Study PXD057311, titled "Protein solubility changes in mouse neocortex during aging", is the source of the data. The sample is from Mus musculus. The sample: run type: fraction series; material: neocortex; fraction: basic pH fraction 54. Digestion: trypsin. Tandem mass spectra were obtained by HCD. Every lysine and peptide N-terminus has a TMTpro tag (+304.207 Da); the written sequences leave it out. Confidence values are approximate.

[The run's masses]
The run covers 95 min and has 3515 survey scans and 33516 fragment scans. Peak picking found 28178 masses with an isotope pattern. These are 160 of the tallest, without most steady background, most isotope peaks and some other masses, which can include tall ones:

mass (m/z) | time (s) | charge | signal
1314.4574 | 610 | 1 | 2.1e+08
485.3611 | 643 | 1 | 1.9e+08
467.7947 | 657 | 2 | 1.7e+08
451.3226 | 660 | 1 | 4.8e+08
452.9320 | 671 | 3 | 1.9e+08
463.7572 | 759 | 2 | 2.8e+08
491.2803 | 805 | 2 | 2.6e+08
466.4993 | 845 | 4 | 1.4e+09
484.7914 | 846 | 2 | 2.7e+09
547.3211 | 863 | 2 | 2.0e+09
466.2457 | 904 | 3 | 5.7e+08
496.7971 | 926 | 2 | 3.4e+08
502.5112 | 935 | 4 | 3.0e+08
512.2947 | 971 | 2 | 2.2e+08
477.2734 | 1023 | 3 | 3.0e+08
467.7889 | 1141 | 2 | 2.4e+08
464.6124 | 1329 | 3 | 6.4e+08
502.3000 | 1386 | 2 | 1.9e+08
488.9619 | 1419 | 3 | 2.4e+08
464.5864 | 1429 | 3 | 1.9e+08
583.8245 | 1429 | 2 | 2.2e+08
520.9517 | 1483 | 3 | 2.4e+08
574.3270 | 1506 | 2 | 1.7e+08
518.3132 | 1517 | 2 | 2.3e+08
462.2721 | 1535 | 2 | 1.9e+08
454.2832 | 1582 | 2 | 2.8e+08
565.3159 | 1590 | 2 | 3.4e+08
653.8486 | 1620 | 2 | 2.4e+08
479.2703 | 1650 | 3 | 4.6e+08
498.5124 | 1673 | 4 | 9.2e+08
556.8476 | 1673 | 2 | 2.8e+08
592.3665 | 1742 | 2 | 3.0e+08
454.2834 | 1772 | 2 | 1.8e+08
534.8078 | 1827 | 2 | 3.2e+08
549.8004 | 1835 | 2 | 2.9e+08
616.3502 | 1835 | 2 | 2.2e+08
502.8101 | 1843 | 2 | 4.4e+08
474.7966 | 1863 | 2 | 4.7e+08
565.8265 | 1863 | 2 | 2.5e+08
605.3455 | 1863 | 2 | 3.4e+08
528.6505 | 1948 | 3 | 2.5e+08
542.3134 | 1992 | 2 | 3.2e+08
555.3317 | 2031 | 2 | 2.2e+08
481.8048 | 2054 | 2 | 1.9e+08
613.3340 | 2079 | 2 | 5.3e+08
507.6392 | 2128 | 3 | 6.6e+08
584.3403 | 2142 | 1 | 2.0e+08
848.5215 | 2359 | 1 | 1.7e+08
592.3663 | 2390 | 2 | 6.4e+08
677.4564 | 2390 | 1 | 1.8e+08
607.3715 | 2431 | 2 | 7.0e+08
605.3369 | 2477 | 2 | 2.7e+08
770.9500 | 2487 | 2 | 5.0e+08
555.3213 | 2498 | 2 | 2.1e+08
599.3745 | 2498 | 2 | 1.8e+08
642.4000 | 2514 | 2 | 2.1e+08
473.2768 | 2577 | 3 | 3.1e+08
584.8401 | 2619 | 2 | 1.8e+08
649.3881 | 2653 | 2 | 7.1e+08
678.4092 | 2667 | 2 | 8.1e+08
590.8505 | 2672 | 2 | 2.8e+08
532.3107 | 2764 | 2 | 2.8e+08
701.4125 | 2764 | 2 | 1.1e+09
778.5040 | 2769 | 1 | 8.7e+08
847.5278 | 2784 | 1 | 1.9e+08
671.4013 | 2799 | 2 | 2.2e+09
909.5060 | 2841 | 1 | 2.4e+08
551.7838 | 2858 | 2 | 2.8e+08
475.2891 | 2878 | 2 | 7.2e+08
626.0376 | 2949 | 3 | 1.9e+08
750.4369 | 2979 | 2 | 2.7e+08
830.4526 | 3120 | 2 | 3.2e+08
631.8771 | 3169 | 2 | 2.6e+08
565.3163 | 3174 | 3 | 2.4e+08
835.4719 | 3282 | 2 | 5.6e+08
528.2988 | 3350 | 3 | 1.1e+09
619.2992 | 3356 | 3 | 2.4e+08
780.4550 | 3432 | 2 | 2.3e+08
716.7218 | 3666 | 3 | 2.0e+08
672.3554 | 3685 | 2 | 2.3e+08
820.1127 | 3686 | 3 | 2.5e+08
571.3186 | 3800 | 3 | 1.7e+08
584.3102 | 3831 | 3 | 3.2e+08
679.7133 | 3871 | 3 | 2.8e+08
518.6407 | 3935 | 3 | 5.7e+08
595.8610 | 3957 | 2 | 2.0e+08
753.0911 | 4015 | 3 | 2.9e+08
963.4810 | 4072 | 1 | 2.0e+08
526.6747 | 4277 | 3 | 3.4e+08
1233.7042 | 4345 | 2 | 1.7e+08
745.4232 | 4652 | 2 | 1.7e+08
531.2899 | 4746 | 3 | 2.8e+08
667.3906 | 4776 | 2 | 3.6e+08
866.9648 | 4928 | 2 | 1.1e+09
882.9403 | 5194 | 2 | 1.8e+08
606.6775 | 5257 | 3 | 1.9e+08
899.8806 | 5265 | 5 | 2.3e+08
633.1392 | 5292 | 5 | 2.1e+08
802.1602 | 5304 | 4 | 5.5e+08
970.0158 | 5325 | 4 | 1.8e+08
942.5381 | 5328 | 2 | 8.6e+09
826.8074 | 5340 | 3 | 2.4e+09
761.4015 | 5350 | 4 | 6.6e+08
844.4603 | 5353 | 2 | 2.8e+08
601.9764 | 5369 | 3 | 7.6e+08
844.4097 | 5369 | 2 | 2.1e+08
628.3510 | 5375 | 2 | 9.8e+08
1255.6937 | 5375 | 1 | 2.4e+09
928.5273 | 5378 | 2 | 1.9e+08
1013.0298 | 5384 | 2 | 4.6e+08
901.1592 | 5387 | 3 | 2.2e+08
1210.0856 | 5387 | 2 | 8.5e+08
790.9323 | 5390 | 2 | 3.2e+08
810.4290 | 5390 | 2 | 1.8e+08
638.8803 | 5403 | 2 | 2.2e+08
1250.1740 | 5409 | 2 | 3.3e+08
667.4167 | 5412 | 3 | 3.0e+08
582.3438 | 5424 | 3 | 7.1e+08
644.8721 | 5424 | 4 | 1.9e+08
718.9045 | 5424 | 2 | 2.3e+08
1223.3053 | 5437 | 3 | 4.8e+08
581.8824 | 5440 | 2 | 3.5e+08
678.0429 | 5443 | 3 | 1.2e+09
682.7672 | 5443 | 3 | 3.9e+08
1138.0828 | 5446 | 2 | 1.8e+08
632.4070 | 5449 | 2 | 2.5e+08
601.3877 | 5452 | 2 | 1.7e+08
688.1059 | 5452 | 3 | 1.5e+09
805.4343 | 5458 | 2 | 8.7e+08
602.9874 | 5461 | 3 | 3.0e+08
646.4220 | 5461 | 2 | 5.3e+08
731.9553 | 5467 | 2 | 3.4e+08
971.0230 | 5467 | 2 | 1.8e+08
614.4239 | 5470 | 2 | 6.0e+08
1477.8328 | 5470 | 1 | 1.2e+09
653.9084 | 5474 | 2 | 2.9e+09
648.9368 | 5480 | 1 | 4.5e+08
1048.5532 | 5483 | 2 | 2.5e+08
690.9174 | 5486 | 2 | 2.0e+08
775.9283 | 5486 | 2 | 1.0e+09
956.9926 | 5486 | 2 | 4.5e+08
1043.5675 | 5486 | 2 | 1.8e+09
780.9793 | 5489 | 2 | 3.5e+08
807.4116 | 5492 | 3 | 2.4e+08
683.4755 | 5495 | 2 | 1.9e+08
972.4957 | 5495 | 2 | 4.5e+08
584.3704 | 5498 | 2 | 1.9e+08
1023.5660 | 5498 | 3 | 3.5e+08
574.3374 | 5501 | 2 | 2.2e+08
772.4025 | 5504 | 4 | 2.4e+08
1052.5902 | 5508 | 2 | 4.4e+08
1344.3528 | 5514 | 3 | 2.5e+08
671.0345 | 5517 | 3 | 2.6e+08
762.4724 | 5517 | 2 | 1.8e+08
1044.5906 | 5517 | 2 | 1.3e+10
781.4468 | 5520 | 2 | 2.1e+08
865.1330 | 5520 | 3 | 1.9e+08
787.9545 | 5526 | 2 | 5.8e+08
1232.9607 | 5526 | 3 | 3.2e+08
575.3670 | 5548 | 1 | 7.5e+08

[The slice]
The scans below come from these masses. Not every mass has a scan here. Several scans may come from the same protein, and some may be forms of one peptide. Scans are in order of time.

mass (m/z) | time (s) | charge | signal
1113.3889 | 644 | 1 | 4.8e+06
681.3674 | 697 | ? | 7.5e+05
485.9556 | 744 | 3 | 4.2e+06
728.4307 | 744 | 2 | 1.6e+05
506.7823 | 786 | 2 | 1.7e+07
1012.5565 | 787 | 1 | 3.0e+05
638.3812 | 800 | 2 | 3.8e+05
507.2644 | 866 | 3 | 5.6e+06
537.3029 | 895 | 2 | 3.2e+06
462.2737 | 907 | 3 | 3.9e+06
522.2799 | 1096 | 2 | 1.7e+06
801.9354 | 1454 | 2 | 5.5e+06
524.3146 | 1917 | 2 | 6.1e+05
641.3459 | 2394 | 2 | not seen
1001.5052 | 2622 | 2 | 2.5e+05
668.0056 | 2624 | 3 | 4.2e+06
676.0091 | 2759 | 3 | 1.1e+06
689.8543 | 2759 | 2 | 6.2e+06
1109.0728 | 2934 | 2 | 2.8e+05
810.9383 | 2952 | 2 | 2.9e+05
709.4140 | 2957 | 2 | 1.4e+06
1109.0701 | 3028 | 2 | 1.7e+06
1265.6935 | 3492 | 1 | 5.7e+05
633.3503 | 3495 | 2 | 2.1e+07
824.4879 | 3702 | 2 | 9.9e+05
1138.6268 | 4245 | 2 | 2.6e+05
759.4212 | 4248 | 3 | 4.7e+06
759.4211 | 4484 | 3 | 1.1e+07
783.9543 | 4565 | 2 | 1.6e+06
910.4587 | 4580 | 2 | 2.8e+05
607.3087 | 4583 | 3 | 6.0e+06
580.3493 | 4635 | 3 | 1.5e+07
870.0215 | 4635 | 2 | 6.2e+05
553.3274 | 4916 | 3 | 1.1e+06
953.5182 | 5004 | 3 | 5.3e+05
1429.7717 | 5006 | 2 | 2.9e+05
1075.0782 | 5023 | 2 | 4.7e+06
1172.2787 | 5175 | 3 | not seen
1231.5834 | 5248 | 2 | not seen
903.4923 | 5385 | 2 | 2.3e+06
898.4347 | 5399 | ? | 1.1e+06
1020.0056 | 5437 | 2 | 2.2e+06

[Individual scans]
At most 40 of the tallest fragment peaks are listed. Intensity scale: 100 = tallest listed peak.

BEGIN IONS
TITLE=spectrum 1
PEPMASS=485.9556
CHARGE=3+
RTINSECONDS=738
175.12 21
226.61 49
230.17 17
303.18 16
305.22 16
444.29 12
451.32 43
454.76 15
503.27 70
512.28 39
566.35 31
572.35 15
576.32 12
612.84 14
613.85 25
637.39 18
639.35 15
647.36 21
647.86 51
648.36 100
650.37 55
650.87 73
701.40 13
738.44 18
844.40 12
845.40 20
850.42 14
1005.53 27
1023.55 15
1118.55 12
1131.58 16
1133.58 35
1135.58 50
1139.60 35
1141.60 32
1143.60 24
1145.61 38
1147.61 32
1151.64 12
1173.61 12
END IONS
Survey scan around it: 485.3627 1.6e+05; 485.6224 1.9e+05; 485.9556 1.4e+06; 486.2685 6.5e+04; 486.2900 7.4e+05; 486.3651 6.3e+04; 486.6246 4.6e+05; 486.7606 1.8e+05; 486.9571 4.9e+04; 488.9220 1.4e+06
Leading candidate: RQETADK - 99%
From: Spectrin beta chain (Sptbn2, Q68FG2)
Annotated peaks:
- whole tag, 305.22
- y1, 451.32
- b6++, 503.27
- y2, 566.35
- b2-NH3, 572.35
- y3, 637.39
- b3-NH3, 701.40
- y4, 738.44
- b6, 1005.53

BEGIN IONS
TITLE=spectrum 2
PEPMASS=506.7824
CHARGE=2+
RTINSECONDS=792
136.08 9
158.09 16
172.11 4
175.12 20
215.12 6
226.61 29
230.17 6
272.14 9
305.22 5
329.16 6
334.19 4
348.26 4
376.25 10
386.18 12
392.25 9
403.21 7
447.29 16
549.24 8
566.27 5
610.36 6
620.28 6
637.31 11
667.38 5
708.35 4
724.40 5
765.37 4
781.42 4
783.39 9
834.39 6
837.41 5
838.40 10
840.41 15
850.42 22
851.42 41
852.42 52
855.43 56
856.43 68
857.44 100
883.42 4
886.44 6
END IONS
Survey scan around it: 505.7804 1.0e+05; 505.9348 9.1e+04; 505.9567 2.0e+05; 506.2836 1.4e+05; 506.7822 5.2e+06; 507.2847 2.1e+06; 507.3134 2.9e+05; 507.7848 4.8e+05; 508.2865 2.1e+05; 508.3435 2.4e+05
Leading candidate: AAYGGGGR - 99%
From: Pyruvate carboxylase, mitochondrial (Pc, Q05920)
Annotated peaks:
- Imm-Y, 136.08
- y1-NH3, 158.09
- y1, 175.12
- y2-NH3, 215.12
- y3-NH3, 272.14
- whole tag, 305.22
- y4-NH3, 329.16
- a1, 348.26
- b1, 376.25
- y5-NH3, 386.18
- y5, 403.21
- b2, 447.29
- y6-NH3, 549.24
- y6, 566.27
- b3, 610.36
- y7-NH3, 620.28
- y7, 637.31
- b4, 667.38
- b5, 724.40
- b6, 781.42

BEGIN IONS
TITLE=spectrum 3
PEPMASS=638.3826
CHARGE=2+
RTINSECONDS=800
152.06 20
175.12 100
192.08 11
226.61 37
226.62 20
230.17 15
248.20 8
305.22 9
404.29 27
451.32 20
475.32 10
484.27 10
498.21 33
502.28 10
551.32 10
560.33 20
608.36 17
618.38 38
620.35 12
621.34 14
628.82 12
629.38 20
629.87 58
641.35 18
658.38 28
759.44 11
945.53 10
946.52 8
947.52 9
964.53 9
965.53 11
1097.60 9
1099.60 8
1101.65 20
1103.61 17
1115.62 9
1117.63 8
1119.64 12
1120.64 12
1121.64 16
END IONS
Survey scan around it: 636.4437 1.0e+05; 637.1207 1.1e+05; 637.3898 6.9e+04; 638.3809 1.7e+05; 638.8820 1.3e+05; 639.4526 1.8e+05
Leading candidate: VVDQAQRR - 90%
From: Actin-related protein 3B (Actr3b, Q641P0)
Annotated peaks:
- y1, 175.12
- whole tag, 305.22
- b1, 404.29
- internal-QAQR, 484.27
- b7++, 551.32
- b3, 618.38
- precursor-H2O++, 629.38
- precursor-NH3++, 629.87
- y5-NH3, 641.35
- y5, 658.38
- b6, 945.53
- b7, 1101.65

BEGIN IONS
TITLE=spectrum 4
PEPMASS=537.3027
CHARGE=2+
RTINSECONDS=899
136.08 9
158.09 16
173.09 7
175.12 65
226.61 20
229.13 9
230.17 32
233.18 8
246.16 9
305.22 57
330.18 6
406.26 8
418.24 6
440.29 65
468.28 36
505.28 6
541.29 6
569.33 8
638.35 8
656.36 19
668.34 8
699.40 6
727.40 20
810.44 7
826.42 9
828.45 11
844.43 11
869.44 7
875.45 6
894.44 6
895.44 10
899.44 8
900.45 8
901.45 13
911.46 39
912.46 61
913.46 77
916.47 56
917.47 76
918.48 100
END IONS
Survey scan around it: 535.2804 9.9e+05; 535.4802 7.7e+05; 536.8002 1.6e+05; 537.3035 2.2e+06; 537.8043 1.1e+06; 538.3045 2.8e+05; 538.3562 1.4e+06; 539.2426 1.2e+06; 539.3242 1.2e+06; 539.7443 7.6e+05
Leading candidate: TYSATAR - 99%
From: Cold shock domain-containing protein C2 (Csdc2, Q91YQ3)
Annotated peaks:
- Imm-Y, 136.08
- y1-NH3, 158.09
- y1, 175.12
- y2-NH3, 229.13
- y2, 246.16
- whole tag, 305.22
- y3-NH3, 330.18
- b1, 406.26
- y4, 418.24
- y5, 505.28
- b2, 569.33
- b3-H2O, 638.35
- b3, 656.36
- y6, 668.34
- a4, 699.40
- b4, 727.40
- b5-H2O, 810.44
- b5, 828.45

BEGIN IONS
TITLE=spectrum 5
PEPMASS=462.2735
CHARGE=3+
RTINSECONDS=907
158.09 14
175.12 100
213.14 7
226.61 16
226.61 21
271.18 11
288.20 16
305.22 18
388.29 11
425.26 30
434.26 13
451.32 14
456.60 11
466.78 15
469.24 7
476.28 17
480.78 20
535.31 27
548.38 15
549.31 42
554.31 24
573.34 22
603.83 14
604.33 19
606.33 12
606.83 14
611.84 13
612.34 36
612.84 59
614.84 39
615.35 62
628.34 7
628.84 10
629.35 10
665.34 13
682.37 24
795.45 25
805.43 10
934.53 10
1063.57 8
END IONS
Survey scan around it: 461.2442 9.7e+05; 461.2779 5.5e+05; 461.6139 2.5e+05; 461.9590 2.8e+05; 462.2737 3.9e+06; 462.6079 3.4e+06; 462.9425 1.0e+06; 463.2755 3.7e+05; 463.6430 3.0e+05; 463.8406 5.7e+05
Leading candidate: ERLQEHLR - 99%
From: Spectrin beta chain (Sptbn2, Q68FG2)
Annotated peaks:
- y1-NH3, 158.09
- y1, 175.12
- y3++, 213.14
- y2-NH3, 271.18
- y2, 288.20
- whole tag, 305.22
- y3, 425.26
- b1, 434.26
- precursor-NH3+++, 456.60
- y7++, 476.28
- b5++, 480.78
- b6++, 549.31
- y4, 554.31
- b2-NH3, 573.34
- y5-NH3, 665.34
- y5, 682.37
- y6, 795.45
- y7-NH3, 934.53

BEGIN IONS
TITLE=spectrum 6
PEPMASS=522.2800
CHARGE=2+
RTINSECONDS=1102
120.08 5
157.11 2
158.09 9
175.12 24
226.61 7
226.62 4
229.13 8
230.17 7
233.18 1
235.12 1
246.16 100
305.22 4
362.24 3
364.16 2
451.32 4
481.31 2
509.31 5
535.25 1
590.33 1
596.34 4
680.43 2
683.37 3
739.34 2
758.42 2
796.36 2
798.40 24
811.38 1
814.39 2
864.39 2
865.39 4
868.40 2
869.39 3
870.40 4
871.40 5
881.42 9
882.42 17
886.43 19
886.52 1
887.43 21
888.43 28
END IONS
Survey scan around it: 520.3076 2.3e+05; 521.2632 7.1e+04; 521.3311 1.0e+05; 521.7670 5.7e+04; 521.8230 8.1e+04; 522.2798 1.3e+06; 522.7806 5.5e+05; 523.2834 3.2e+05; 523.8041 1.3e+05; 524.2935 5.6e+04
Leading candidate: GFSSDAR - 99%
From: Parvalbumin alpha (Pvalb, P32848)
Annotated peaks:
- Imm-F, 120.08
- y1-H2O, 157.11
- y1-NH3, 158.09
- y1, 175.12
- y2-NH3, 229.13
- y2, 246.16
- whole tag, 305.22
- b1, 362.24
- a2, 481.31
- b2, 509.31
- y5, 535.25
- b3, 596.34
- b4, 683.37
- b5, 798.40

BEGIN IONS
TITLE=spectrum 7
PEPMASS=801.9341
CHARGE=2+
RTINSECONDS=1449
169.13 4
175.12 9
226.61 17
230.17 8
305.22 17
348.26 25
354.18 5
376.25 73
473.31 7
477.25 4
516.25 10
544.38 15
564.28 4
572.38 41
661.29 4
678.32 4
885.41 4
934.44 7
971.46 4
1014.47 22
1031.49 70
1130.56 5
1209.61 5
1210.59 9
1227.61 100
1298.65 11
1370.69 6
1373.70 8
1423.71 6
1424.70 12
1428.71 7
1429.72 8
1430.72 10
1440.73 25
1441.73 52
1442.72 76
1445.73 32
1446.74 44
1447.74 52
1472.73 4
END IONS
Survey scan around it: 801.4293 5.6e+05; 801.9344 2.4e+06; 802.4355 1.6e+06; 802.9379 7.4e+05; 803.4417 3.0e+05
Leading candidate: APVPGAQNSSQSR - 99%
From: Stomatin-like protein 2, mitochondrial (Stoml2, Q99JB2)
Annotated peaks:
- y1, 175.12
- whole tag, 305.22
- a1, 348.26
- internal-PGAQ, 354.18
- b1, 376.25
- b2, 473.31
- y4, 477.25
- y10++, 516.25
- a3, 544.38
- y5, 564.28
- b3, 572.38
- y6-NH3, 661.29
- y6, 678.32
- y9, 934.44
- y10-NH3, 1014.47
- y10, 1031.49
- y11, 1130.56
- y12-H2O, 1209.61
- y12-NH3, 1210.59
- y12, 1227.61

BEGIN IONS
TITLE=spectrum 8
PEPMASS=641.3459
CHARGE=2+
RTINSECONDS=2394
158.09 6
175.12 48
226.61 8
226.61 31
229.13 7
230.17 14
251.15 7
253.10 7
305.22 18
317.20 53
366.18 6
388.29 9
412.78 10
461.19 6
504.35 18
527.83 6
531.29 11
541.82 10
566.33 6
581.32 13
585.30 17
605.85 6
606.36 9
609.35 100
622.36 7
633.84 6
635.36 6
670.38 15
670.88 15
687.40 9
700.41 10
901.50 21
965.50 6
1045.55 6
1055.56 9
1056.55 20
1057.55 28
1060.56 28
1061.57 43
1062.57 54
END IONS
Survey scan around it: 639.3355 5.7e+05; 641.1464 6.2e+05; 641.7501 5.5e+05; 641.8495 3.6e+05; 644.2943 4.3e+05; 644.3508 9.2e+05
Leading candidate: GM[Oxidation]IEVDAAR - 99%
From: Serine/threonine-protein kinase BRSK2 (Brsk2, Q69Z98)
Annotated peaks:
- y1-NH3, 158.09
- y1, 175.12
- y2-NH3, 229.13
- whole tag, 305.22
- y3, 317.20
- y5, 531.29
- precursor-CH4SO++, 609.35
- b3, 622.36
- b4-CH4SO, 687.40
- b6-CH4SO, 901.50
- b6, 965.50

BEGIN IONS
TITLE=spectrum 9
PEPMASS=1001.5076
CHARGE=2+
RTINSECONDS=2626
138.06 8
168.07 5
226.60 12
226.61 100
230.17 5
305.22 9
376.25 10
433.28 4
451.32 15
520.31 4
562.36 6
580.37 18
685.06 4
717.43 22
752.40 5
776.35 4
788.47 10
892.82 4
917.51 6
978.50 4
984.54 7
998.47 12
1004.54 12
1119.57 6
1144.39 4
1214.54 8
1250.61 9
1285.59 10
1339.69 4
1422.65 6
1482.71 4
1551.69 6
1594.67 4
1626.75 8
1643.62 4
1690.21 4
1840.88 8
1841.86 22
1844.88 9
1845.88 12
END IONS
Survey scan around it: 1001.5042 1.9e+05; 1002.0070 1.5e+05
Leading candidate: AGSTMMDSEAHEK - 99%
From: Mitochondrial nicotinamide adenine dinucleotide transporter SLC25A51 (Slc25a51, A2AKW0)
Annotated peaks:
- whole tag, 305.22
- b1, 376.25
- b2, 433.28
- y1, 451.32
- b3, 520.31
- y2-H2O, 562.36
- y2, 580.37
- y3, 717.43
- b5, 752.40
- b12++, 776.35
- y4, 788.47
- y5, 917.51
- b7, 998.47
- y6, 1004.54
- y7, 1119.57
- b9, 1214.54
- y8, 1250.61
- b10, 1285.59
- b11, 1422.65
- y10, 1482.71
- b12, 1551.69
- y12, 1626.75

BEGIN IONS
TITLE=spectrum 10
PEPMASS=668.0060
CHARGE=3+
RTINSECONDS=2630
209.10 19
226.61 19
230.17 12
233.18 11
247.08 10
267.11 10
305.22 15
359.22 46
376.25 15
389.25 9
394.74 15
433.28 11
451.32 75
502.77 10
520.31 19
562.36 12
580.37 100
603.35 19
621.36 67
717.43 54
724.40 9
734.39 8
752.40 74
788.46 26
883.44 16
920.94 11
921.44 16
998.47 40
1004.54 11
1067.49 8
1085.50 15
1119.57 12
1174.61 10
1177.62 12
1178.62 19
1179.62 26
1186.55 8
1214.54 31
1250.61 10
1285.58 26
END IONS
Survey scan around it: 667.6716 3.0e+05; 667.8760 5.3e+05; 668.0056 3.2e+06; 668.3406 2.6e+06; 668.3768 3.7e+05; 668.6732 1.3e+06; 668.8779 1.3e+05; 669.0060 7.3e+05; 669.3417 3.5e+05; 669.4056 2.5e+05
The same neutral mass as scan 9, in a different charge state and at about the same time. Recurring here: that scan's b10, y1, y2, y3, y4, y6, y7 and y8.
Leading candidate: AGSTMMDSEAHEK - 99%
From: Mitochondrial nicotinamide adenine dinucleotide transporter SLC25A51 (Slc25a51, A2AKW0)
Annotated peaks:
- internal-AH, 209.10
- internal-MD, 247.08
- internal-HE, 267.11
- whole tag, 305.22
- y3++, 359.22
- b1, 376.25
- y4++, 394.74
- b2, 433.28
- y1, 451.32
- y6++, 502.77
- b3, 520.31
- y2-H2O, 562.36
- y2, 580.37
- b4-H2O, 603.35
- b4, 621.36
- y3, 717.43
- a5, 724.40
- b5-H2O, 734.39
- b5, 752.40
- y4, 788.46
- b6, 883.44
- b7, 998.47
- y6, 1004.54
- b8-H2O, 1067.49
- b8, 1085.50
- y7, 1119.57
- a9, 1186.55
- b9, 1214.54
- y8, 1250.61
- b10, 1285.58

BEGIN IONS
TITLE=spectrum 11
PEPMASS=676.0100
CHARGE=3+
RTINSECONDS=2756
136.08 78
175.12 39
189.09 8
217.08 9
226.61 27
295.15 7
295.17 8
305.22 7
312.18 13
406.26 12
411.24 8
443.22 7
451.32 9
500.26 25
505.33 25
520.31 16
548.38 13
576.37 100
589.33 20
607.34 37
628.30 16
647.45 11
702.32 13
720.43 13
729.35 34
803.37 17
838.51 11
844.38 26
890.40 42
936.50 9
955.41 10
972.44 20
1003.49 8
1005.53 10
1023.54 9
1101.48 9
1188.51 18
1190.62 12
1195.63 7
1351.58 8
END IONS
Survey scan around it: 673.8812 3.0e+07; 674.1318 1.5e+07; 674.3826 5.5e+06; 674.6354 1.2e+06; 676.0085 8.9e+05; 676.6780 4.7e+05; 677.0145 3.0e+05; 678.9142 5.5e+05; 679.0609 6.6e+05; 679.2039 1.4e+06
Leading candidate: TVAVYSEQDTGQMHR - 99%
From: Pyruvate carboxylase, mitochondrial (Pc, Q05920)
Annotated peaks:
- Imm-Y, 136.08
- y1, 175.12
- internal-SE-CO, 189.09
- internal-SE, 217.08
- y2-NH3, 295.15
- whole tag, 305.22
- y2, 312.18
- b1, 406.26
- y3, 443.22
- b2, 505.33
- a3, 548.38
- b3, 576.37
- y5, 628.30
- y6, 729.35
- b5, 838.51
- y7, 844.38
- y8-NH3, 955.41
- y8, 972.44
- y9, 1101.48
- y10, 1188.51
- y11, 1351.58

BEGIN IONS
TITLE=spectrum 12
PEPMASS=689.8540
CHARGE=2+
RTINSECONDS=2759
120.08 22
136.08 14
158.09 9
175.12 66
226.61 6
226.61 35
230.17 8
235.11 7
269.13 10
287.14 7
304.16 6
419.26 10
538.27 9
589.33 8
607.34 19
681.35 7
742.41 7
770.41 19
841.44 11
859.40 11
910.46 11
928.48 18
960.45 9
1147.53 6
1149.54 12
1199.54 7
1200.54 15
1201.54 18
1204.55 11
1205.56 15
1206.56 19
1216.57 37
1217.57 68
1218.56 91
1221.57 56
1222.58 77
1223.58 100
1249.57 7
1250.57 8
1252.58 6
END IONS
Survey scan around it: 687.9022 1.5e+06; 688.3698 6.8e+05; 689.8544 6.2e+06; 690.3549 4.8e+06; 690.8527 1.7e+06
Leading candidate: NTSYASFER - 99%
From: Death-associated protein kinase 3 (Dapk3, O54784)
Annotated peaks:
- Imm-F, 120.08
- Imm-Y, 136.08
- y1-NH3, 158.09
- y1, 175.12
- y2-NH3, 287.14
- y2, 304.16
- b1, 419.26
- y4, 538.27
- b3-H2O, 589.33
- b3, 607.34
- precursor-NH3++, 681.35
- a4, 742.41
- b4, 770.41
- b5, 841.44
- y7, 859.40
- b6-H2O, 910.46
- b6, 928.48
- y8, 960.45

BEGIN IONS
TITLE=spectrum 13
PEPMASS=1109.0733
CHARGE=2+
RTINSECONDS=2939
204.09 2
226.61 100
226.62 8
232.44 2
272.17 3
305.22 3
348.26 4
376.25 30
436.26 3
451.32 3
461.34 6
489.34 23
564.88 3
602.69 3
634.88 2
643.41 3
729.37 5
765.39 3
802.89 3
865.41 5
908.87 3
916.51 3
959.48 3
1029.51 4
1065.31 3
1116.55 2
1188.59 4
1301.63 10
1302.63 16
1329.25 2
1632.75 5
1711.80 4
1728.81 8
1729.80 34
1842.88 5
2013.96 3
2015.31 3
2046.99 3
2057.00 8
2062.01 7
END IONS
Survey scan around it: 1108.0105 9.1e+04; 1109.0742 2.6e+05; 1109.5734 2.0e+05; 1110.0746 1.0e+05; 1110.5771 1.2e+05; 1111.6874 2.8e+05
Leading candidate: ALPGGTDNASAASAAGGSGPQR - 90%
From: Neuronal pentraxin receptor (Nptxr, Q99J85)
Annotated peaks:
- whole tag, 305.22
- a1, 348.26
- b1, 376.25
- a2, 461.34
- b2, 489.34
- b4, 643.41
- y8, 729.37
- b7, 916.51
- y12, 1029.51
- y13, 1116.55
- y15, 1301.63
- y15 13C, 1302.63
- y20, 1728.81

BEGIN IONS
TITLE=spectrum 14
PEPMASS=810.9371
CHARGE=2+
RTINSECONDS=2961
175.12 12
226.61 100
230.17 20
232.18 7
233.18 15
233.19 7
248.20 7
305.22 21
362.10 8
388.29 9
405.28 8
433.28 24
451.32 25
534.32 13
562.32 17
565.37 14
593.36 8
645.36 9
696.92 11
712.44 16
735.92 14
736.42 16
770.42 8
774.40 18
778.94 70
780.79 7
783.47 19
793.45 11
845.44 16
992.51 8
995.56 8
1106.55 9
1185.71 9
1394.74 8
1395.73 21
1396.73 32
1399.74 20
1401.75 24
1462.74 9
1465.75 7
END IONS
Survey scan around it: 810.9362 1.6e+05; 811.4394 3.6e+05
Leading candidate: QEM[Oxidation]EAFNK - 99%
From: Spectrin beta chain (Sptbn2, Q68FG2)
Annotated peaks:
- whole tag, 305.22
- a1, 405.28
- b1, 433.28
- y1, 451.32
- a2, 534.32
- b2, 562.32
- y2, 565.37
- b3-CH4SO, 645.36
- y3, 712.44
- b4-CH4SO, 774.40
- precursor-CH4SO++, 778.94
- y4, 783.47
- b5-CH4SO, 845.44
- b6-CH4SO, 992.51
- y6-CH4SO, 995.56
- b7-CH4SO, 1106.55

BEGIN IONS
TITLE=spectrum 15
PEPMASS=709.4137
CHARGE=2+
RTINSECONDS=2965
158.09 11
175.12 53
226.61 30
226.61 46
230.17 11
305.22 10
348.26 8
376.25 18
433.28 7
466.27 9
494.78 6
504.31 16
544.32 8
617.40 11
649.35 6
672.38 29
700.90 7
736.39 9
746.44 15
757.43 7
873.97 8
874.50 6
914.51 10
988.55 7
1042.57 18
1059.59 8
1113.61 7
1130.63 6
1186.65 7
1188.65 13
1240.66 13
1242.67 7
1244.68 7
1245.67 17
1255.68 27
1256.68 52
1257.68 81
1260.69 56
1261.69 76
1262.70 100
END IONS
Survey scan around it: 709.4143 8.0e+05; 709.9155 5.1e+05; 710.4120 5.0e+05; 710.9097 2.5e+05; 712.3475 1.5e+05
Leading candidate: AQLEQGGAALR - 99%
From: Coiled-coil and C2 domain-containing protein 1A (Cc2d1a, Q8K1A6)
Annotated peaks:
- y1-NH3, 158.09
- y1, 175.12
- whole tag, 305.22
- a1, 348.26
- b1, 376.25
- b2, 504.31
- y6, 544.32
- b3, 617.40
- y7, 672.38
- precursor-NH3++, 700.90
- b4, 746.44
- b5, 874.50
- y9, 914.51
- b7, 988.55
- y10, 1042.57
- b8, 1059.59
- b9, 1130.63

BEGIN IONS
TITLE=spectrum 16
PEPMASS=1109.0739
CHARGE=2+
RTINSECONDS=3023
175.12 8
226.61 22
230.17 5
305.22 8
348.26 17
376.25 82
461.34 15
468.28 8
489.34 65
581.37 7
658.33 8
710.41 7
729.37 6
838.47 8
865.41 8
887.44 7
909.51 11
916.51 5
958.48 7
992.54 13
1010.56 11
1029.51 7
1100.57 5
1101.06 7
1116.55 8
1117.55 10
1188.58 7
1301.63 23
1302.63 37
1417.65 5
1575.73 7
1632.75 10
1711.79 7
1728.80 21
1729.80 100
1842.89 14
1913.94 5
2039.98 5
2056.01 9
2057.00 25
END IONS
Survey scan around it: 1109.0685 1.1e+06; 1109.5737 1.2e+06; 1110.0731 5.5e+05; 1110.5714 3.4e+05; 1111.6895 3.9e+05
The same precursor as scan 13. The peaks in common include that scan's b1, b2, b7, y8, y12, y13, y15 and y20.
Leading candidate: ALPGGTDNASAASAAGGSGPQR - 90%
From: Neuronal pentraxin receptor (Nptxr, Q99J85)
Annotated peaks:
- y1, 175.12
- whole tag, 305.22
- a1, 348.26
- b1, 376.25
- a2, 461.34
- b2, 489.34
- y7, 658.33
- y8, 729.37
- y10, 887.44
- b7, 916.51
- y11, 958.48
- y12, 1029.51
- y13, 1116.55
- y13 13C, 1117.55
- y15, 1301.63
- y20, 1728.80

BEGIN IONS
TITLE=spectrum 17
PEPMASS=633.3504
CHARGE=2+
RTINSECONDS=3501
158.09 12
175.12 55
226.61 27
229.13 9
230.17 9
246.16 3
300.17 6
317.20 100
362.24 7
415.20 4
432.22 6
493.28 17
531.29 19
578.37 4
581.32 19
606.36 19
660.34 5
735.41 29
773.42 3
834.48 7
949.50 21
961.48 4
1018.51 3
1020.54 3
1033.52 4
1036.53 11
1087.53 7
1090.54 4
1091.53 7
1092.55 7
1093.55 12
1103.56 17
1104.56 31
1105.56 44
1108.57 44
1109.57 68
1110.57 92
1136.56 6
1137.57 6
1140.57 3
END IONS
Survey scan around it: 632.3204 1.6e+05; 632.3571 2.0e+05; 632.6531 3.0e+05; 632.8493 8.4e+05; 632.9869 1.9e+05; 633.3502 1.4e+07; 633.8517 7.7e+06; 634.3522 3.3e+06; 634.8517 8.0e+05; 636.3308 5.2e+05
Relative to scan 8, the neutral mass is about 15.99 Da lighter. The peaks in common include scan 8's y1, y3 and y5. Moved by the same mass: that scan's b3 to 606.36, b6 to 949.50.
Leading candidate: GMIEVDAAR - 99%
From: Serine/threonine-protein kinase BRSK2 (Brsk2, Q69Z98)
Annotated peaks:
- y1-NH3, 158.09
- y1, 175.12
- y2-NH3, 229.13
- y2, 246.16
- y3-NH3, 300.17
- y3, 317.20
- b1, 362.24
- y4-NH3, 415.20
- y4, 432.22
- b2, 493.28
- y5, 531.29
- a3, 578.37
- b3, 606.36
- y6, 660.34
- b4, 735.41
- y7, 773.42
- b5, 834.48
- b6, 949.50
- b7, 1020.54

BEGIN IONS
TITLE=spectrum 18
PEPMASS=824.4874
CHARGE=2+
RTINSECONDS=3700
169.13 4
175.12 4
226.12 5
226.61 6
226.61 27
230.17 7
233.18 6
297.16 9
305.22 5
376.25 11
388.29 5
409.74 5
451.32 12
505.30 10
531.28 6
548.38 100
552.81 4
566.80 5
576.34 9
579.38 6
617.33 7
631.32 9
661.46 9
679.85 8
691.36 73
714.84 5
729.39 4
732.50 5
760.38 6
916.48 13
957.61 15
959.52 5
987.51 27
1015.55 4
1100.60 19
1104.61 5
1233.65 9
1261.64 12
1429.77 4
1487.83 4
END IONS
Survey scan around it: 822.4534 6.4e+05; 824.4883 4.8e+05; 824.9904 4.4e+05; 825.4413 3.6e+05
Leading candidate: AEADPQAIPK - 99%
From: Methyl-CpG-binding protein 2 (Mecp2, Q9Z2D6)
Annotated peaks:
- internal-PQ, 226.12
- internal-PQA, 297.16
- whole tag, 305.22
- b1, 376.25
- y1, 451.32
- b2, 505.30
- y2, 548.38
- b3, 576.34
- y3, 661.46
- b4, 691.36
- y4, 732.50
- b6, 916.48
- y6, 957.61
- a7, 959.52
- b7, 987.51
- b8, 1100.60

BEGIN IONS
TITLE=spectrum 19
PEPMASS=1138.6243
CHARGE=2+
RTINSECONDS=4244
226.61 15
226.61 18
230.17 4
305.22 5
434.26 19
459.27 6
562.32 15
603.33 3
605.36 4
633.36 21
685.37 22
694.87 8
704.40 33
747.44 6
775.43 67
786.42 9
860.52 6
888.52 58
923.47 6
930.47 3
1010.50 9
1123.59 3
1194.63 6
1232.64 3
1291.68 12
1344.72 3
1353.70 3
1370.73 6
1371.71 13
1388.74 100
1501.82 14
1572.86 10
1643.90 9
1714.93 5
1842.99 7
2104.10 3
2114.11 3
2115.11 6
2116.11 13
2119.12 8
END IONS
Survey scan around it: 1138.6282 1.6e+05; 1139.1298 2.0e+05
Leading candidate: EQAAALPPALSHTPEVQGR - 99%
From: Spectrin beta chain (Sptbn2, Q68FG2)
Annotated peaks:
- whole tag, 305.22
- b1, 434.26
- y4, 459.27
- b2, 562.32
- internal-PPALSH, 603.33
- a3, 605.36
- b3, 633.36
- y6, 685.37
- y13++, 694.87
- b4, 704.40
- a5, 747.44
- b5, 775.43
- y7, 786.42
- a6, 860.52
- b6, 888.52
- y8, 923.47
- y9, 1010.50
- y10, 1123.59
- y11, 1194.63
- y12, 1291.68
- y13-H2O, 1370.73
- y13-NH3, 1371.71
- y13, 1388.74
- y14, 1501.82
- y15, 1572.86
- y16, 1643.90
- y17, 1714.93
- y18, 1842.99

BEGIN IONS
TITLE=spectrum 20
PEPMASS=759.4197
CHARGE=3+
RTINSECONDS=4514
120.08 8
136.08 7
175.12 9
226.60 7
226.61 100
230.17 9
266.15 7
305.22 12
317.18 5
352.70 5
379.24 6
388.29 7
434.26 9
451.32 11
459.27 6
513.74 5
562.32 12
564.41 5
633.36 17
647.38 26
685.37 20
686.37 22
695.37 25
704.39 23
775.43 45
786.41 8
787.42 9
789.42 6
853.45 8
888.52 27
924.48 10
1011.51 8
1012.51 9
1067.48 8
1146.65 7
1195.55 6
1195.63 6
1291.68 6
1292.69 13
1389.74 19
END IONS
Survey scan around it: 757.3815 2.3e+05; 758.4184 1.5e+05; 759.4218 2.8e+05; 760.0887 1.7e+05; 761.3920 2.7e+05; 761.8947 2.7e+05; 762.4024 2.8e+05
The same neutral mass as scan 19, in a different charge state, but 4 min later. Shared peaks include that scan's b3, b4, b5, b6, y4, y6, y7 and y12.
Leading candidate: EQAAALPPALSHTPEVQGR - 99%
From: Spectrin beta chain (Sptbn2, Q68FG2)
Annotated peaks:
- y1, 175.12
- internal-PPA, 266.15
- whole tag, 305.22
- internal-ALPP, 379.24
- b1, 434.26
- y4, 459.27
- b2, 562.32
- b3, 633.36
- y6, 685.37
- b4, 704.39
- b5, 775.43
- y7, 786.41
- b6, 888.52
- y12, 1291.68

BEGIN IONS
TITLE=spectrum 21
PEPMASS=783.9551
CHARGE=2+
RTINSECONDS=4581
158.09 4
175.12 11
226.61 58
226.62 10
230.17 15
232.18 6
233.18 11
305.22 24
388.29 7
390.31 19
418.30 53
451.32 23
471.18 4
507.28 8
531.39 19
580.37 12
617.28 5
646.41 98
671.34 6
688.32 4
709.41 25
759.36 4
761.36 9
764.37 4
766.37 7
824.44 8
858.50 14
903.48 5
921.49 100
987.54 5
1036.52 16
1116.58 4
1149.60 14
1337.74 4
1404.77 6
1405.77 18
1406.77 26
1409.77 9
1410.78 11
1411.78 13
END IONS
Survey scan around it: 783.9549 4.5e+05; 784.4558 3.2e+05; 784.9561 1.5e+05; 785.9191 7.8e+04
Leading candidate: IIDPDEEK - 99%
From: RING-type E3 ubiquitin-protein ligase PPIL2 (Ppil2, Q9D787)
Annotated peaks:
- whole tag, 305.22
- a1, 390.31
- b1, 418.30
- y1, 451.32
- internal-PDEE, 471.18
- b2, 531.39
- y2, 580.37
- b3, 646.41
- y3, 709.41
- y4, 824.44
- b5, 858.50
- y5-H2O, 903.48
- y5, 921.49
- b6, 987.54
- y6, 1036.52
- b7, 1116.58
- y7, 1149.60

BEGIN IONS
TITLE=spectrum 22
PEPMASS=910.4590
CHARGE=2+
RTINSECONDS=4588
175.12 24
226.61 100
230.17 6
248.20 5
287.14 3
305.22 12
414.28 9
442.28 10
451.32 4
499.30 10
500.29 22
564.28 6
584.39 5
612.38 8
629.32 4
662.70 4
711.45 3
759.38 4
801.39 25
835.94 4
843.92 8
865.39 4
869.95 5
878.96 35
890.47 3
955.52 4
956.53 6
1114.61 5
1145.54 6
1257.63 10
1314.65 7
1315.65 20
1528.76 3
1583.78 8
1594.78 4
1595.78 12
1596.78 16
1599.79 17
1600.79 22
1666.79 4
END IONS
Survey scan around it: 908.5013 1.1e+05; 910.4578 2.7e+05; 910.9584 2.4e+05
Leading candidate: HGIVEDWDLM[Oxidation]ER - 99%
From: Actin-related protein 3B (Actr3b, Q641P0) (or a close relative)
Annotated peaks:
- y1, 175.12
- y2-NH3, 287.14
- whole tag, 305.22
- a1, 414.28
- b1, 442.28
- b2, 499.30
- y4-CH4SO, 500.29
- y4, 564.28
- a3, 584.39
- b3, 612.38
- b4, 711.45
- y6-CH4SO, 801.39
- y6, 865.39
- b6, 955.52
- y11-CH4SO, 1314.65

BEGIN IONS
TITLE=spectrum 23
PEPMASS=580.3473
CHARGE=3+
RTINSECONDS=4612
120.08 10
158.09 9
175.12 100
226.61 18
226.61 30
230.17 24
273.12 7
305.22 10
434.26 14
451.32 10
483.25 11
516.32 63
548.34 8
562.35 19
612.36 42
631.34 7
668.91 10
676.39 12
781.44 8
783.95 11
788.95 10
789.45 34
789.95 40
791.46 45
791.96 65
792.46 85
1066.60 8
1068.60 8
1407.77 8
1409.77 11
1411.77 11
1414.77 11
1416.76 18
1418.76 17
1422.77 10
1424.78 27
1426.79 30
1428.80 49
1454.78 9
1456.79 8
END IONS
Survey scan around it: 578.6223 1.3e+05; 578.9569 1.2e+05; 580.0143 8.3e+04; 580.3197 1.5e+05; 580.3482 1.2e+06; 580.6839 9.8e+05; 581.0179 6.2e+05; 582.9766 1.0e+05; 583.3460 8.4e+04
Leading candidate: ELEKDLIDR - 99%
From: Pyruvate carboxylase, mitochondrial (Pc, Q05920)
Annotated peaks:
- y1-NH3, 158.09
- y1, 175.12
- y2-NH3, 273.12
- whole tag, 305.22
- b1, 434.26
- y4, 516.32
- b5++, 612.36
- y5, 631.34
- b6++, 668.91
- b3, 676.39

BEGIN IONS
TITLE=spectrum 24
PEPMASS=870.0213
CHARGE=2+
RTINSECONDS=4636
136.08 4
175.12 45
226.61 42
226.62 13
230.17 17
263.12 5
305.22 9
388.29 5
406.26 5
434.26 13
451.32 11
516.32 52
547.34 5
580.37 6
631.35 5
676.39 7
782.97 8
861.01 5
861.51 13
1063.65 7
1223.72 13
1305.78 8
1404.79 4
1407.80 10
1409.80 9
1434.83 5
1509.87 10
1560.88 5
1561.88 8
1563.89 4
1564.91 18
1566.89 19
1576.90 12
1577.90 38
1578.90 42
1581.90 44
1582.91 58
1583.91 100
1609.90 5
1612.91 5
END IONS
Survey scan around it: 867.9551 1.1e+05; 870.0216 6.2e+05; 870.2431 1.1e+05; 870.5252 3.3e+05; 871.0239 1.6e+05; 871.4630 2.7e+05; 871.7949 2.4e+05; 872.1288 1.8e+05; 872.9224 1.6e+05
Same neutral mass as scan 23, at another charge and at about the same time. Shared peaks include that scan's b1, b3, y1, y4 and y5.
Leading candidate: ELEKDLIDR - 99%
From: Pyruvate carboxylase, mitochondrial (Pc, Q05920)
Annotated peaks:
- y1, 175.12
- whole tag, 305.22
- a1, 406.26
- b1, 434.26
- y4, 516.32
- b2, 547.34
- y5, 631.35
- b3, 676.39
- b8++, 782.97
- precursor-H2O++, 861.01
- precursor-NH3++, 861.51
- y6, 1063.65
- b5, 1223.72
- y8, 1305.78
- b8, 1564.91

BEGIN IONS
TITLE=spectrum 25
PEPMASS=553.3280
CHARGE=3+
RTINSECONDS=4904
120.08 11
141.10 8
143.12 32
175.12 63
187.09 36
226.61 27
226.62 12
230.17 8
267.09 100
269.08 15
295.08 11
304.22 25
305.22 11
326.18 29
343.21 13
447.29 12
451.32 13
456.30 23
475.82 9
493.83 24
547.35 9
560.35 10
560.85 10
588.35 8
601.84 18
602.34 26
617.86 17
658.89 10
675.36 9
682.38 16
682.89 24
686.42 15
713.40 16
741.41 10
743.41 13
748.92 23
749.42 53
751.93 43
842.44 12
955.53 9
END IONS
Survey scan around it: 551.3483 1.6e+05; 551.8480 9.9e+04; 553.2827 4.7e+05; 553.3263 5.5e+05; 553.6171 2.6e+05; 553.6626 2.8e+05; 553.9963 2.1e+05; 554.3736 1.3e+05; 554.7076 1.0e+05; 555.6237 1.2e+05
Leading candidate: IERIEQELPAR - 99%
From: Neuronal pentraxin receptor (Nptxr, Q99J85)
Annotated peaks:
- y1, 175.12
- whole tag, 305.22
- y3-NH3, 326.18
- y3, 343.21
- y4, 456.30
- b2, 547.35
- b7++, 601.84
- b3-NH3, 686.42
- y6, 713.40
- y7, 842.44
- y8, 955.53

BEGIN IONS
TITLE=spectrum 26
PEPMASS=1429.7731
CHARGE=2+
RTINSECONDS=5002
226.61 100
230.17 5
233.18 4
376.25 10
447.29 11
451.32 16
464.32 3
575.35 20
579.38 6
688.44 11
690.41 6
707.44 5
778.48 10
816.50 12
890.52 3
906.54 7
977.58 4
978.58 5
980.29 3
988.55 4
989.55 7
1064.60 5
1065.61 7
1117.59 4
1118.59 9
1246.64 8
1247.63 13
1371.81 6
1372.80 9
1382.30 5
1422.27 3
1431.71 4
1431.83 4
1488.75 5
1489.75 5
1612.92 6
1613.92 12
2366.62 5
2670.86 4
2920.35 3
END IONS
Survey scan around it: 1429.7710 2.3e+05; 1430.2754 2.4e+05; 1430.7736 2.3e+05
Leading candidate: AAQLQGDEEPSGPPLSAQAQQK - 99%
From: Pre-mRNA-splicing factor ATP-dependent RNA helicase DHX16 (mKIAA0577, Q80TX4)
Annotated peaks:
- b1, 376.25
- b2, 447.29
- y1, 451.32
- b3, 575.35
- y2, 579.38
- b4, 688.44
- y3-NH3, 690.41
- y3, 707.44
- y4, 778.48
- b5, 816.50
- y5, 906.54
- y6, 977.58
- y6 13C, 978.58
- b7, 988.55
- y7, 1064.60
- b8, 1117.59
- b9, 1246.64
- y10, 1371.81
- y10 13C, 1372.80
- y13, 1612.92

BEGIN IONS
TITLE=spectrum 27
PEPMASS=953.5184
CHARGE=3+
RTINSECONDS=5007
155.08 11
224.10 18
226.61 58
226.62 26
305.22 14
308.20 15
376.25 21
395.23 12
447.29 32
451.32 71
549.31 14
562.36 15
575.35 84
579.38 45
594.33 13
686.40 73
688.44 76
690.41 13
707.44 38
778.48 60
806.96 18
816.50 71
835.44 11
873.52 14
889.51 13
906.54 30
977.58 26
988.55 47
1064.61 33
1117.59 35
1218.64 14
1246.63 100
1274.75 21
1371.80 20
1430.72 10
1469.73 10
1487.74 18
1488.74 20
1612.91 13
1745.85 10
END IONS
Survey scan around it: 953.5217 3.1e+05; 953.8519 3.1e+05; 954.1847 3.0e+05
The same neutral mass as scan 26, in a different charge state and at about the same time. Shared peaks include that scan's y2, y3, y4, y5, y6, y7, y10 and y13.
Leading candidate: AAQLQGDEEPSGPPLSAQAQQK - 99%
From: Pre-mRNA-splicing factor ATP-dependent RNA helicase DHX16 (mKIAA0577, Q80TX4)
Annotated peaks:
- internal-GP, 155.08
- whole tag, 305.22
- internal-PPL, 308.20
- b1, 376.25
- internal-PPLS, 395.23
- b2, 447.29
- y1, 451.32
- internal-PSGPPL, 549.31
- y2-NH3, 562.36
- b3, 575.35
- y2, 579.38
- internal-PPLSAQ, 594.33
- y10++, 686.40
- b4, 688.44
- y3-NH3, 690.41
- y3, 707.44
- y4, 778.48
- y13++, 806.96
- b5, 816.50
- b6, 873.52
- y5-NH3, 889.51
- y5, 906.54
- y6, 977.58
- b7, 988.55
- y7, 1064.61
- b8, 1117.59
- a9, 1218.64
- b9, 1246.63
- y9, 1274.75
- y10, 1371.80
- b11, 1430.72
- b12-H2O, 1469.73
- b12, 1487.74
- b12 13C, 1488.74
- y13, 1612.91

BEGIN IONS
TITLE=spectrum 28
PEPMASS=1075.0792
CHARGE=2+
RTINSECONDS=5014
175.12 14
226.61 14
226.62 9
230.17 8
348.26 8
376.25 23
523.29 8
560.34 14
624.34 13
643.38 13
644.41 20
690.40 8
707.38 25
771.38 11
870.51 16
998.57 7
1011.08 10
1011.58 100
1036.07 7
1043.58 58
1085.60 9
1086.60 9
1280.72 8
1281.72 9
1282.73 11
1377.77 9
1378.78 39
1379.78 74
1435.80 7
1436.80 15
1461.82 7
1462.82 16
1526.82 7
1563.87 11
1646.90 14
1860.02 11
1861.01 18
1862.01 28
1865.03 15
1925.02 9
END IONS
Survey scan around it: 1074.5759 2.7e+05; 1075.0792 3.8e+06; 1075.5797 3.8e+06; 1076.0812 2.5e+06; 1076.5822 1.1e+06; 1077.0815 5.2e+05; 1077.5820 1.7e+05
Leading candidate: AM[Oxidation]TM[Oxidation]PPVSQPEGSIVLR - 99%
From: Spectrin beta chain (Sptbn2, Q68FG2)
Annotated peaks:
- y1, 175.12
- a1, 348.26
- b1, 376.25
- b2, 523.29
- b3-CH4SO, 560.34
- b3, 624.34
- y6, 644.41
- b4-CH4SO, 707.38
- b4, 771.38
- y8, 870.51
- y9, 998.57
- y10, 1085.60
- y10 13C, 1086.60
- y12, 1281.72
- y12 13C, 1282.73
- y13, 1378.78
- y14-CH4SO, 1461.82

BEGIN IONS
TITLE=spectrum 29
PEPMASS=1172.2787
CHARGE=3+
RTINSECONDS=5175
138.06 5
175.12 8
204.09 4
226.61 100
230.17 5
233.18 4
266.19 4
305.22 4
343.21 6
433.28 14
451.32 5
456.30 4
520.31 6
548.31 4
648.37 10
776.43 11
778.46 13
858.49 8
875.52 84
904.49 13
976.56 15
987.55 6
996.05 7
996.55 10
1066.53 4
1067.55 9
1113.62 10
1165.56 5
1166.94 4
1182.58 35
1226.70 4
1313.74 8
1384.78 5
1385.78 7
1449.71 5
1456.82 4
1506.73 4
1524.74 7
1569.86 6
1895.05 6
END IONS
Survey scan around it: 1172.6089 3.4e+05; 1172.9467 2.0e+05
Leading candidate: QSQQQYDPSTGPPVQNAASLHTPPPQLPAR - 99%
From: E1A-binding protein p400 (Ep400, Q8CHI8)
Annotated peaks:
- y1, 175.12
- whole tag, 305.22
- y3, 343.21
- b1, 433.28
- y4, 456.30
- b2, 520.31
- y10-H2O++, 548.31
- b3, 648.37
- b4, 776.43
- y7, 778.46
- y8-NH3, 858.49
- y8, 875.52
- b5, 904.49
- y9, 976.56
- y19-NH3++, 987.55
- y19++, 996.05
- y19++ 13C, 996.55
- b6, 1067.55
- y10, 1113.62
- b7-NH3, 1165.56
- b7, 1182.58
- y11, 1226.70
- y12, 1313.74
- y13, 1384.78
- y13 13C, 1385.78
- b10-H2O, 1449.71
- b11-H2O, 1506.73
- b11, 1524.74
- y15, 1569.86

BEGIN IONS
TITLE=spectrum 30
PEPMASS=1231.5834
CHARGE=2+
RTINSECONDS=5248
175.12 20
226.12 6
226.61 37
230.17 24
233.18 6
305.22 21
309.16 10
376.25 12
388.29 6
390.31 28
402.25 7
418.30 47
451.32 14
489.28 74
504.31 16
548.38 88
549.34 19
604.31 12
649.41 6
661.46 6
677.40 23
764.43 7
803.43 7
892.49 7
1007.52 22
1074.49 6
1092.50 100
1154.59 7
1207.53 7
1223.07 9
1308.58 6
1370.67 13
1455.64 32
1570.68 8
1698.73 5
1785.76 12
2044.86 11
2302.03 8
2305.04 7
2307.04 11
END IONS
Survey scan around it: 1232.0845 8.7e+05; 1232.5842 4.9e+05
Leading candidate: IMQSQDFTDGSNTEDSNLR - 99%
From: Early estrogen-induced gene 1 protein (Eeig1, Q78T81)
Annotated peaks:
- y1, 175.12
- whole tag, 305.22
- a1, 390.31
- y3, 402.25
- b1, 418.30
- y4, 489.28
- b2, 549.34
- y5, 604.31
- a3, 649.41
- b3, 677.40
- b4, 764.43
- b5, 892.49
- b6, 1007.52
- y10-H2O, 1074.49
- y10, 1092.50
- b7, 1154.59
- y11, 1207.53
- precursor-NH3++, 1223.07
- y12, 1308.58
- b9, 1370.67
- y13, 1455.64
- y14, 1570.68
- y15, 1698.73
- y16, 1785.76
- y18, 2044.86

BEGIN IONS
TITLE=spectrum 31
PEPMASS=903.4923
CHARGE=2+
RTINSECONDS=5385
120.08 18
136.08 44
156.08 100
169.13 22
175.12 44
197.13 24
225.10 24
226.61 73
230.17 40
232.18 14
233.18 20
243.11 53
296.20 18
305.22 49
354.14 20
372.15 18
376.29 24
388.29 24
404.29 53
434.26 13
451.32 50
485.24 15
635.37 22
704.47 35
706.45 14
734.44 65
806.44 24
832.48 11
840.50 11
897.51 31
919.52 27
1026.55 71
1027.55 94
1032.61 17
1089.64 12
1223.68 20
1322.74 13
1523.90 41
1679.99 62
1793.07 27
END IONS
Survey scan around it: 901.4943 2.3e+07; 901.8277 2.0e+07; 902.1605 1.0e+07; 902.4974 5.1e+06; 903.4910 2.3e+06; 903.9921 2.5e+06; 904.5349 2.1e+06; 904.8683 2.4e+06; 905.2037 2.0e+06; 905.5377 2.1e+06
Leading candidate: VSSGVYEPVVIESH - 99%
From: Early estrogen-induced gene 1 protein (Eeig1, Q78T81)
Annotated peaks:
- Imm-Y, 136.08
- y1, 156.08
- y2-H2O, 225.10
- y2, 243.11
- internal-PVV, 296.20
- whole tag, 305.22
- y3-H2O, 354.14
- y3, 372.15
- a1, 376.29
- b1, 404.29
- y4, 485.24
- b4, 635.37
- a5, 706.45
- b5, 734.44
- b6, 897.51
- b7, 1026.55

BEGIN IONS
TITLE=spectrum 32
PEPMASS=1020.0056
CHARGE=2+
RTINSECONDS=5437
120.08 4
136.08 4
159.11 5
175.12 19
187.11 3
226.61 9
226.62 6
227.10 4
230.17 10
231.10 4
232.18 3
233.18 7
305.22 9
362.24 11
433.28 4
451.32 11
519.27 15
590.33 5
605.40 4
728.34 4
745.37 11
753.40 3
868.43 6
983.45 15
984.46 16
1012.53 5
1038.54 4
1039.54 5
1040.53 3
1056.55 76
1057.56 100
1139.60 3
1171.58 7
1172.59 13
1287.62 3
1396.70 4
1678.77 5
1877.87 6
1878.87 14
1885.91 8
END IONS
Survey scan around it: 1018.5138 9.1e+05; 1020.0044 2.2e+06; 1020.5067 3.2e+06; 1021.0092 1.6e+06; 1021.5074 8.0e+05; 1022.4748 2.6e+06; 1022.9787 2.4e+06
Leading candidate: GPMYDDPTLPEGWTR - 99%
From: Methyl-CpG-binding protein 2 (Mecp2, Q9Z2D6)
Annotated peaks:
- Imm-Y, 136.08
- y1, 175.12
- internal-PE, 227.10
- whole tag, 305.22
- b1, 362.24
- y4, 519.27
- b3, 590.33
- y6-NH3, 728.34
- y6, 745.37
- b4, 753.40
- b5, 868.43
- b6, 983.45
- b6 13C, 984.46
- y9-H2O, 1038.54
- y9-H2O 13C, 1039.54
- y9, 1056.55
- y9 13C, 1057.56
- y10, 1171.58

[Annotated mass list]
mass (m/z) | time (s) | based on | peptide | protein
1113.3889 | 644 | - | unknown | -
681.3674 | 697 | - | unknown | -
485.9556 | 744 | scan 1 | RQETADK | Sptbn2
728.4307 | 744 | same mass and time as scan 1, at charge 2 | RQETADK | Sptbn2
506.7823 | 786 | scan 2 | AAYGGGGR | Pc
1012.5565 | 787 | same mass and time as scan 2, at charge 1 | AAYGGGGR | Pc
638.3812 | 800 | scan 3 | VVDQAQRR | Actr3b
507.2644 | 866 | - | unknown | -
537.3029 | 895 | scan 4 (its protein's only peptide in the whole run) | TYSATAR | Csdc2 (rests on one peptide)
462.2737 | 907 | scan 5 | ERLQEHLR | Sptbn2
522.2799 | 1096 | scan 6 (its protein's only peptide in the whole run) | GFSSDAR | Pvalb (rests on one peptide)
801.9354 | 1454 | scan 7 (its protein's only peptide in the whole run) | APVPGAQNSSQSR | Stoml2 (rests on one peptide)
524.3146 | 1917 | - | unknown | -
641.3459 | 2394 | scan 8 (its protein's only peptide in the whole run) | GM[Oxidation]IEVDAAR | Brsk2 (rests on one peptide)
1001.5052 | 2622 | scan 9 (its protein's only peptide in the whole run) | AGSTMMDSEAHEK | Slc25a51 (rests on one peptide)
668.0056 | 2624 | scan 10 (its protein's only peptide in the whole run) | AGSTMMDSEAHEK | Slc25a51 (rests on one peptide)
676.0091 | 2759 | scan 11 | TVAVYSEQDTGQMHR | Pc
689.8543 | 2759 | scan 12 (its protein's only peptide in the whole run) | NTSYASFER | Dapk3 (rests on one peptide)
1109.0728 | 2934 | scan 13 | ALPGGTDNASAASAAGGSGPQR | Nptxr
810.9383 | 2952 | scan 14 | QEM[Oxidation]EAFNK | Sptbn2
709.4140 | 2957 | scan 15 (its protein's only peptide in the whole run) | AQLEQGGAALR | Cc2d1a (rests on one peptide)
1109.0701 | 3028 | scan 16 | ALPGGTDNASAASAAGGSGPQR | Nptxr
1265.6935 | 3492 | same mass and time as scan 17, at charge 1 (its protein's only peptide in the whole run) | GMIEVDAAR | Brsk2 (rests on one peptide)
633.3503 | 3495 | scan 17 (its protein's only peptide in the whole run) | GMIEVDAAR | Brsk2 (rests on one peptide)
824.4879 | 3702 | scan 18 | AEADPQAIPK | Mecp2
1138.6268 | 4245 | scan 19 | EQAAALPPALSHTPEVQGR | Sptbn2
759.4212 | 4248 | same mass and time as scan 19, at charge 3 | EQAAALPPALSHTPEVQGR | Sptbn2
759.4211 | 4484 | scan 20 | EQAAALPPALSHTPEVQGR | Sptbn2
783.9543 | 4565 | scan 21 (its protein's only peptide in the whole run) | IIDPDEEK | Ppil2 (rests on one peptide)
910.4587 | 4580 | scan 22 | HGIVEDWDLM[Oxidation]ER | Actr3b (or a close relative)
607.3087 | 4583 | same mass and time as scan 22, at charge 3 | HGIVEDWDLM[Oxidation]ER | Actr3b (or a close relative)
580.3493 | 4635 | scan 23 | ELEKDLIDR | Pc
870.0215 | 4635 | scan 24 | ELEKDLIDR | Pc
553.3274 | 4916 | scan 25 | IERIEQELPAR | Nptxr
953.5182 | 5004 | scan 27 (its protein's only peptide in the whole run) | AAQLQGDEEPSGPPLSAQAQQK | Pre-mRNA-splicing factor ATP-dependent RNA helicase DHX16 (Q80TX4) (rests on one peptide)
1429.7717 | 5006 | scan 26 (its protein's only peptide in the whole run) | AAQLQGDEEPSGPPLSAQAQQK | Pre-mRNA-splicing factor ATP-dependent RNA helicase DHX16 (Q80TX4) (rests on one peptide)
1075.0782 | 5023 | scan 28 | AM[Oxidation]TM[Oxidation]PPVSQPEGSIVLR | Sptbn2
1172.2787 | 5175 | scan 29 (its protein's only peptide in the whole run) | QSQQQYDPSTGPPVQNAASLHTPPPQLPAR | Ep400 (rests on one peptide)
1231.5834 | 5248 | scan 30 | IMQSQDFTDGSNTEDSNLR | Eeig1
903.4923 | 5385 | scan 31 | VSSGVYEPVVIESH | Eeig1
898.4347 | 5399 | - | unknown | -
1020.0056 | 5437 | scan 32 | GPMYDDPTLPEGWTR | Mecp2

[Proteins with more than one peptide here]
- Scans 1, 5, 14, 19, 20 and 28: 5 peptides of Spectrin beta chain (Sptbn2, Q68FG2). These scans cover residues 808-826, 1688-1695, 1995-2001, 2229-2236 and 2352-2368 of its 2388 residues.
- Scans 2, 11, 23 and 24: 3 peptides of Pyruvate carboxylase, mitochondrial (Pc, Q05920). These scans cover residues 63-77, 195-202 and 989-997 of its 1178 residues.
- Scans 3 and 22: 2 peptides of Actin-related protein 3B (Actr3b, Q641P0). These scans cover residues 43-50 and 80-91 of its 418 residues. 1 of the peptides could also come from a close relative.
- Scans 13, 16 and 25: 2 peptides of Neuronal pentraxin receptor (Nptxr, Q99J85). These scans cover residues 35-56 and 199-209 of its 493 residues.
- Scans 18 and 32: 2 peptides of Methyl-CpG-binding protein 2 (Mecp2, Q9Z2D6). These scans cover residues 92-106 and 257-266 of its 484 residues.
- Scans 30 and 31: 2 peptides of Early estrogen-induced gene 1 protein (Eeig1, Q78T81). These scans cover residues 341-359 and 379-392 of its 392 residues.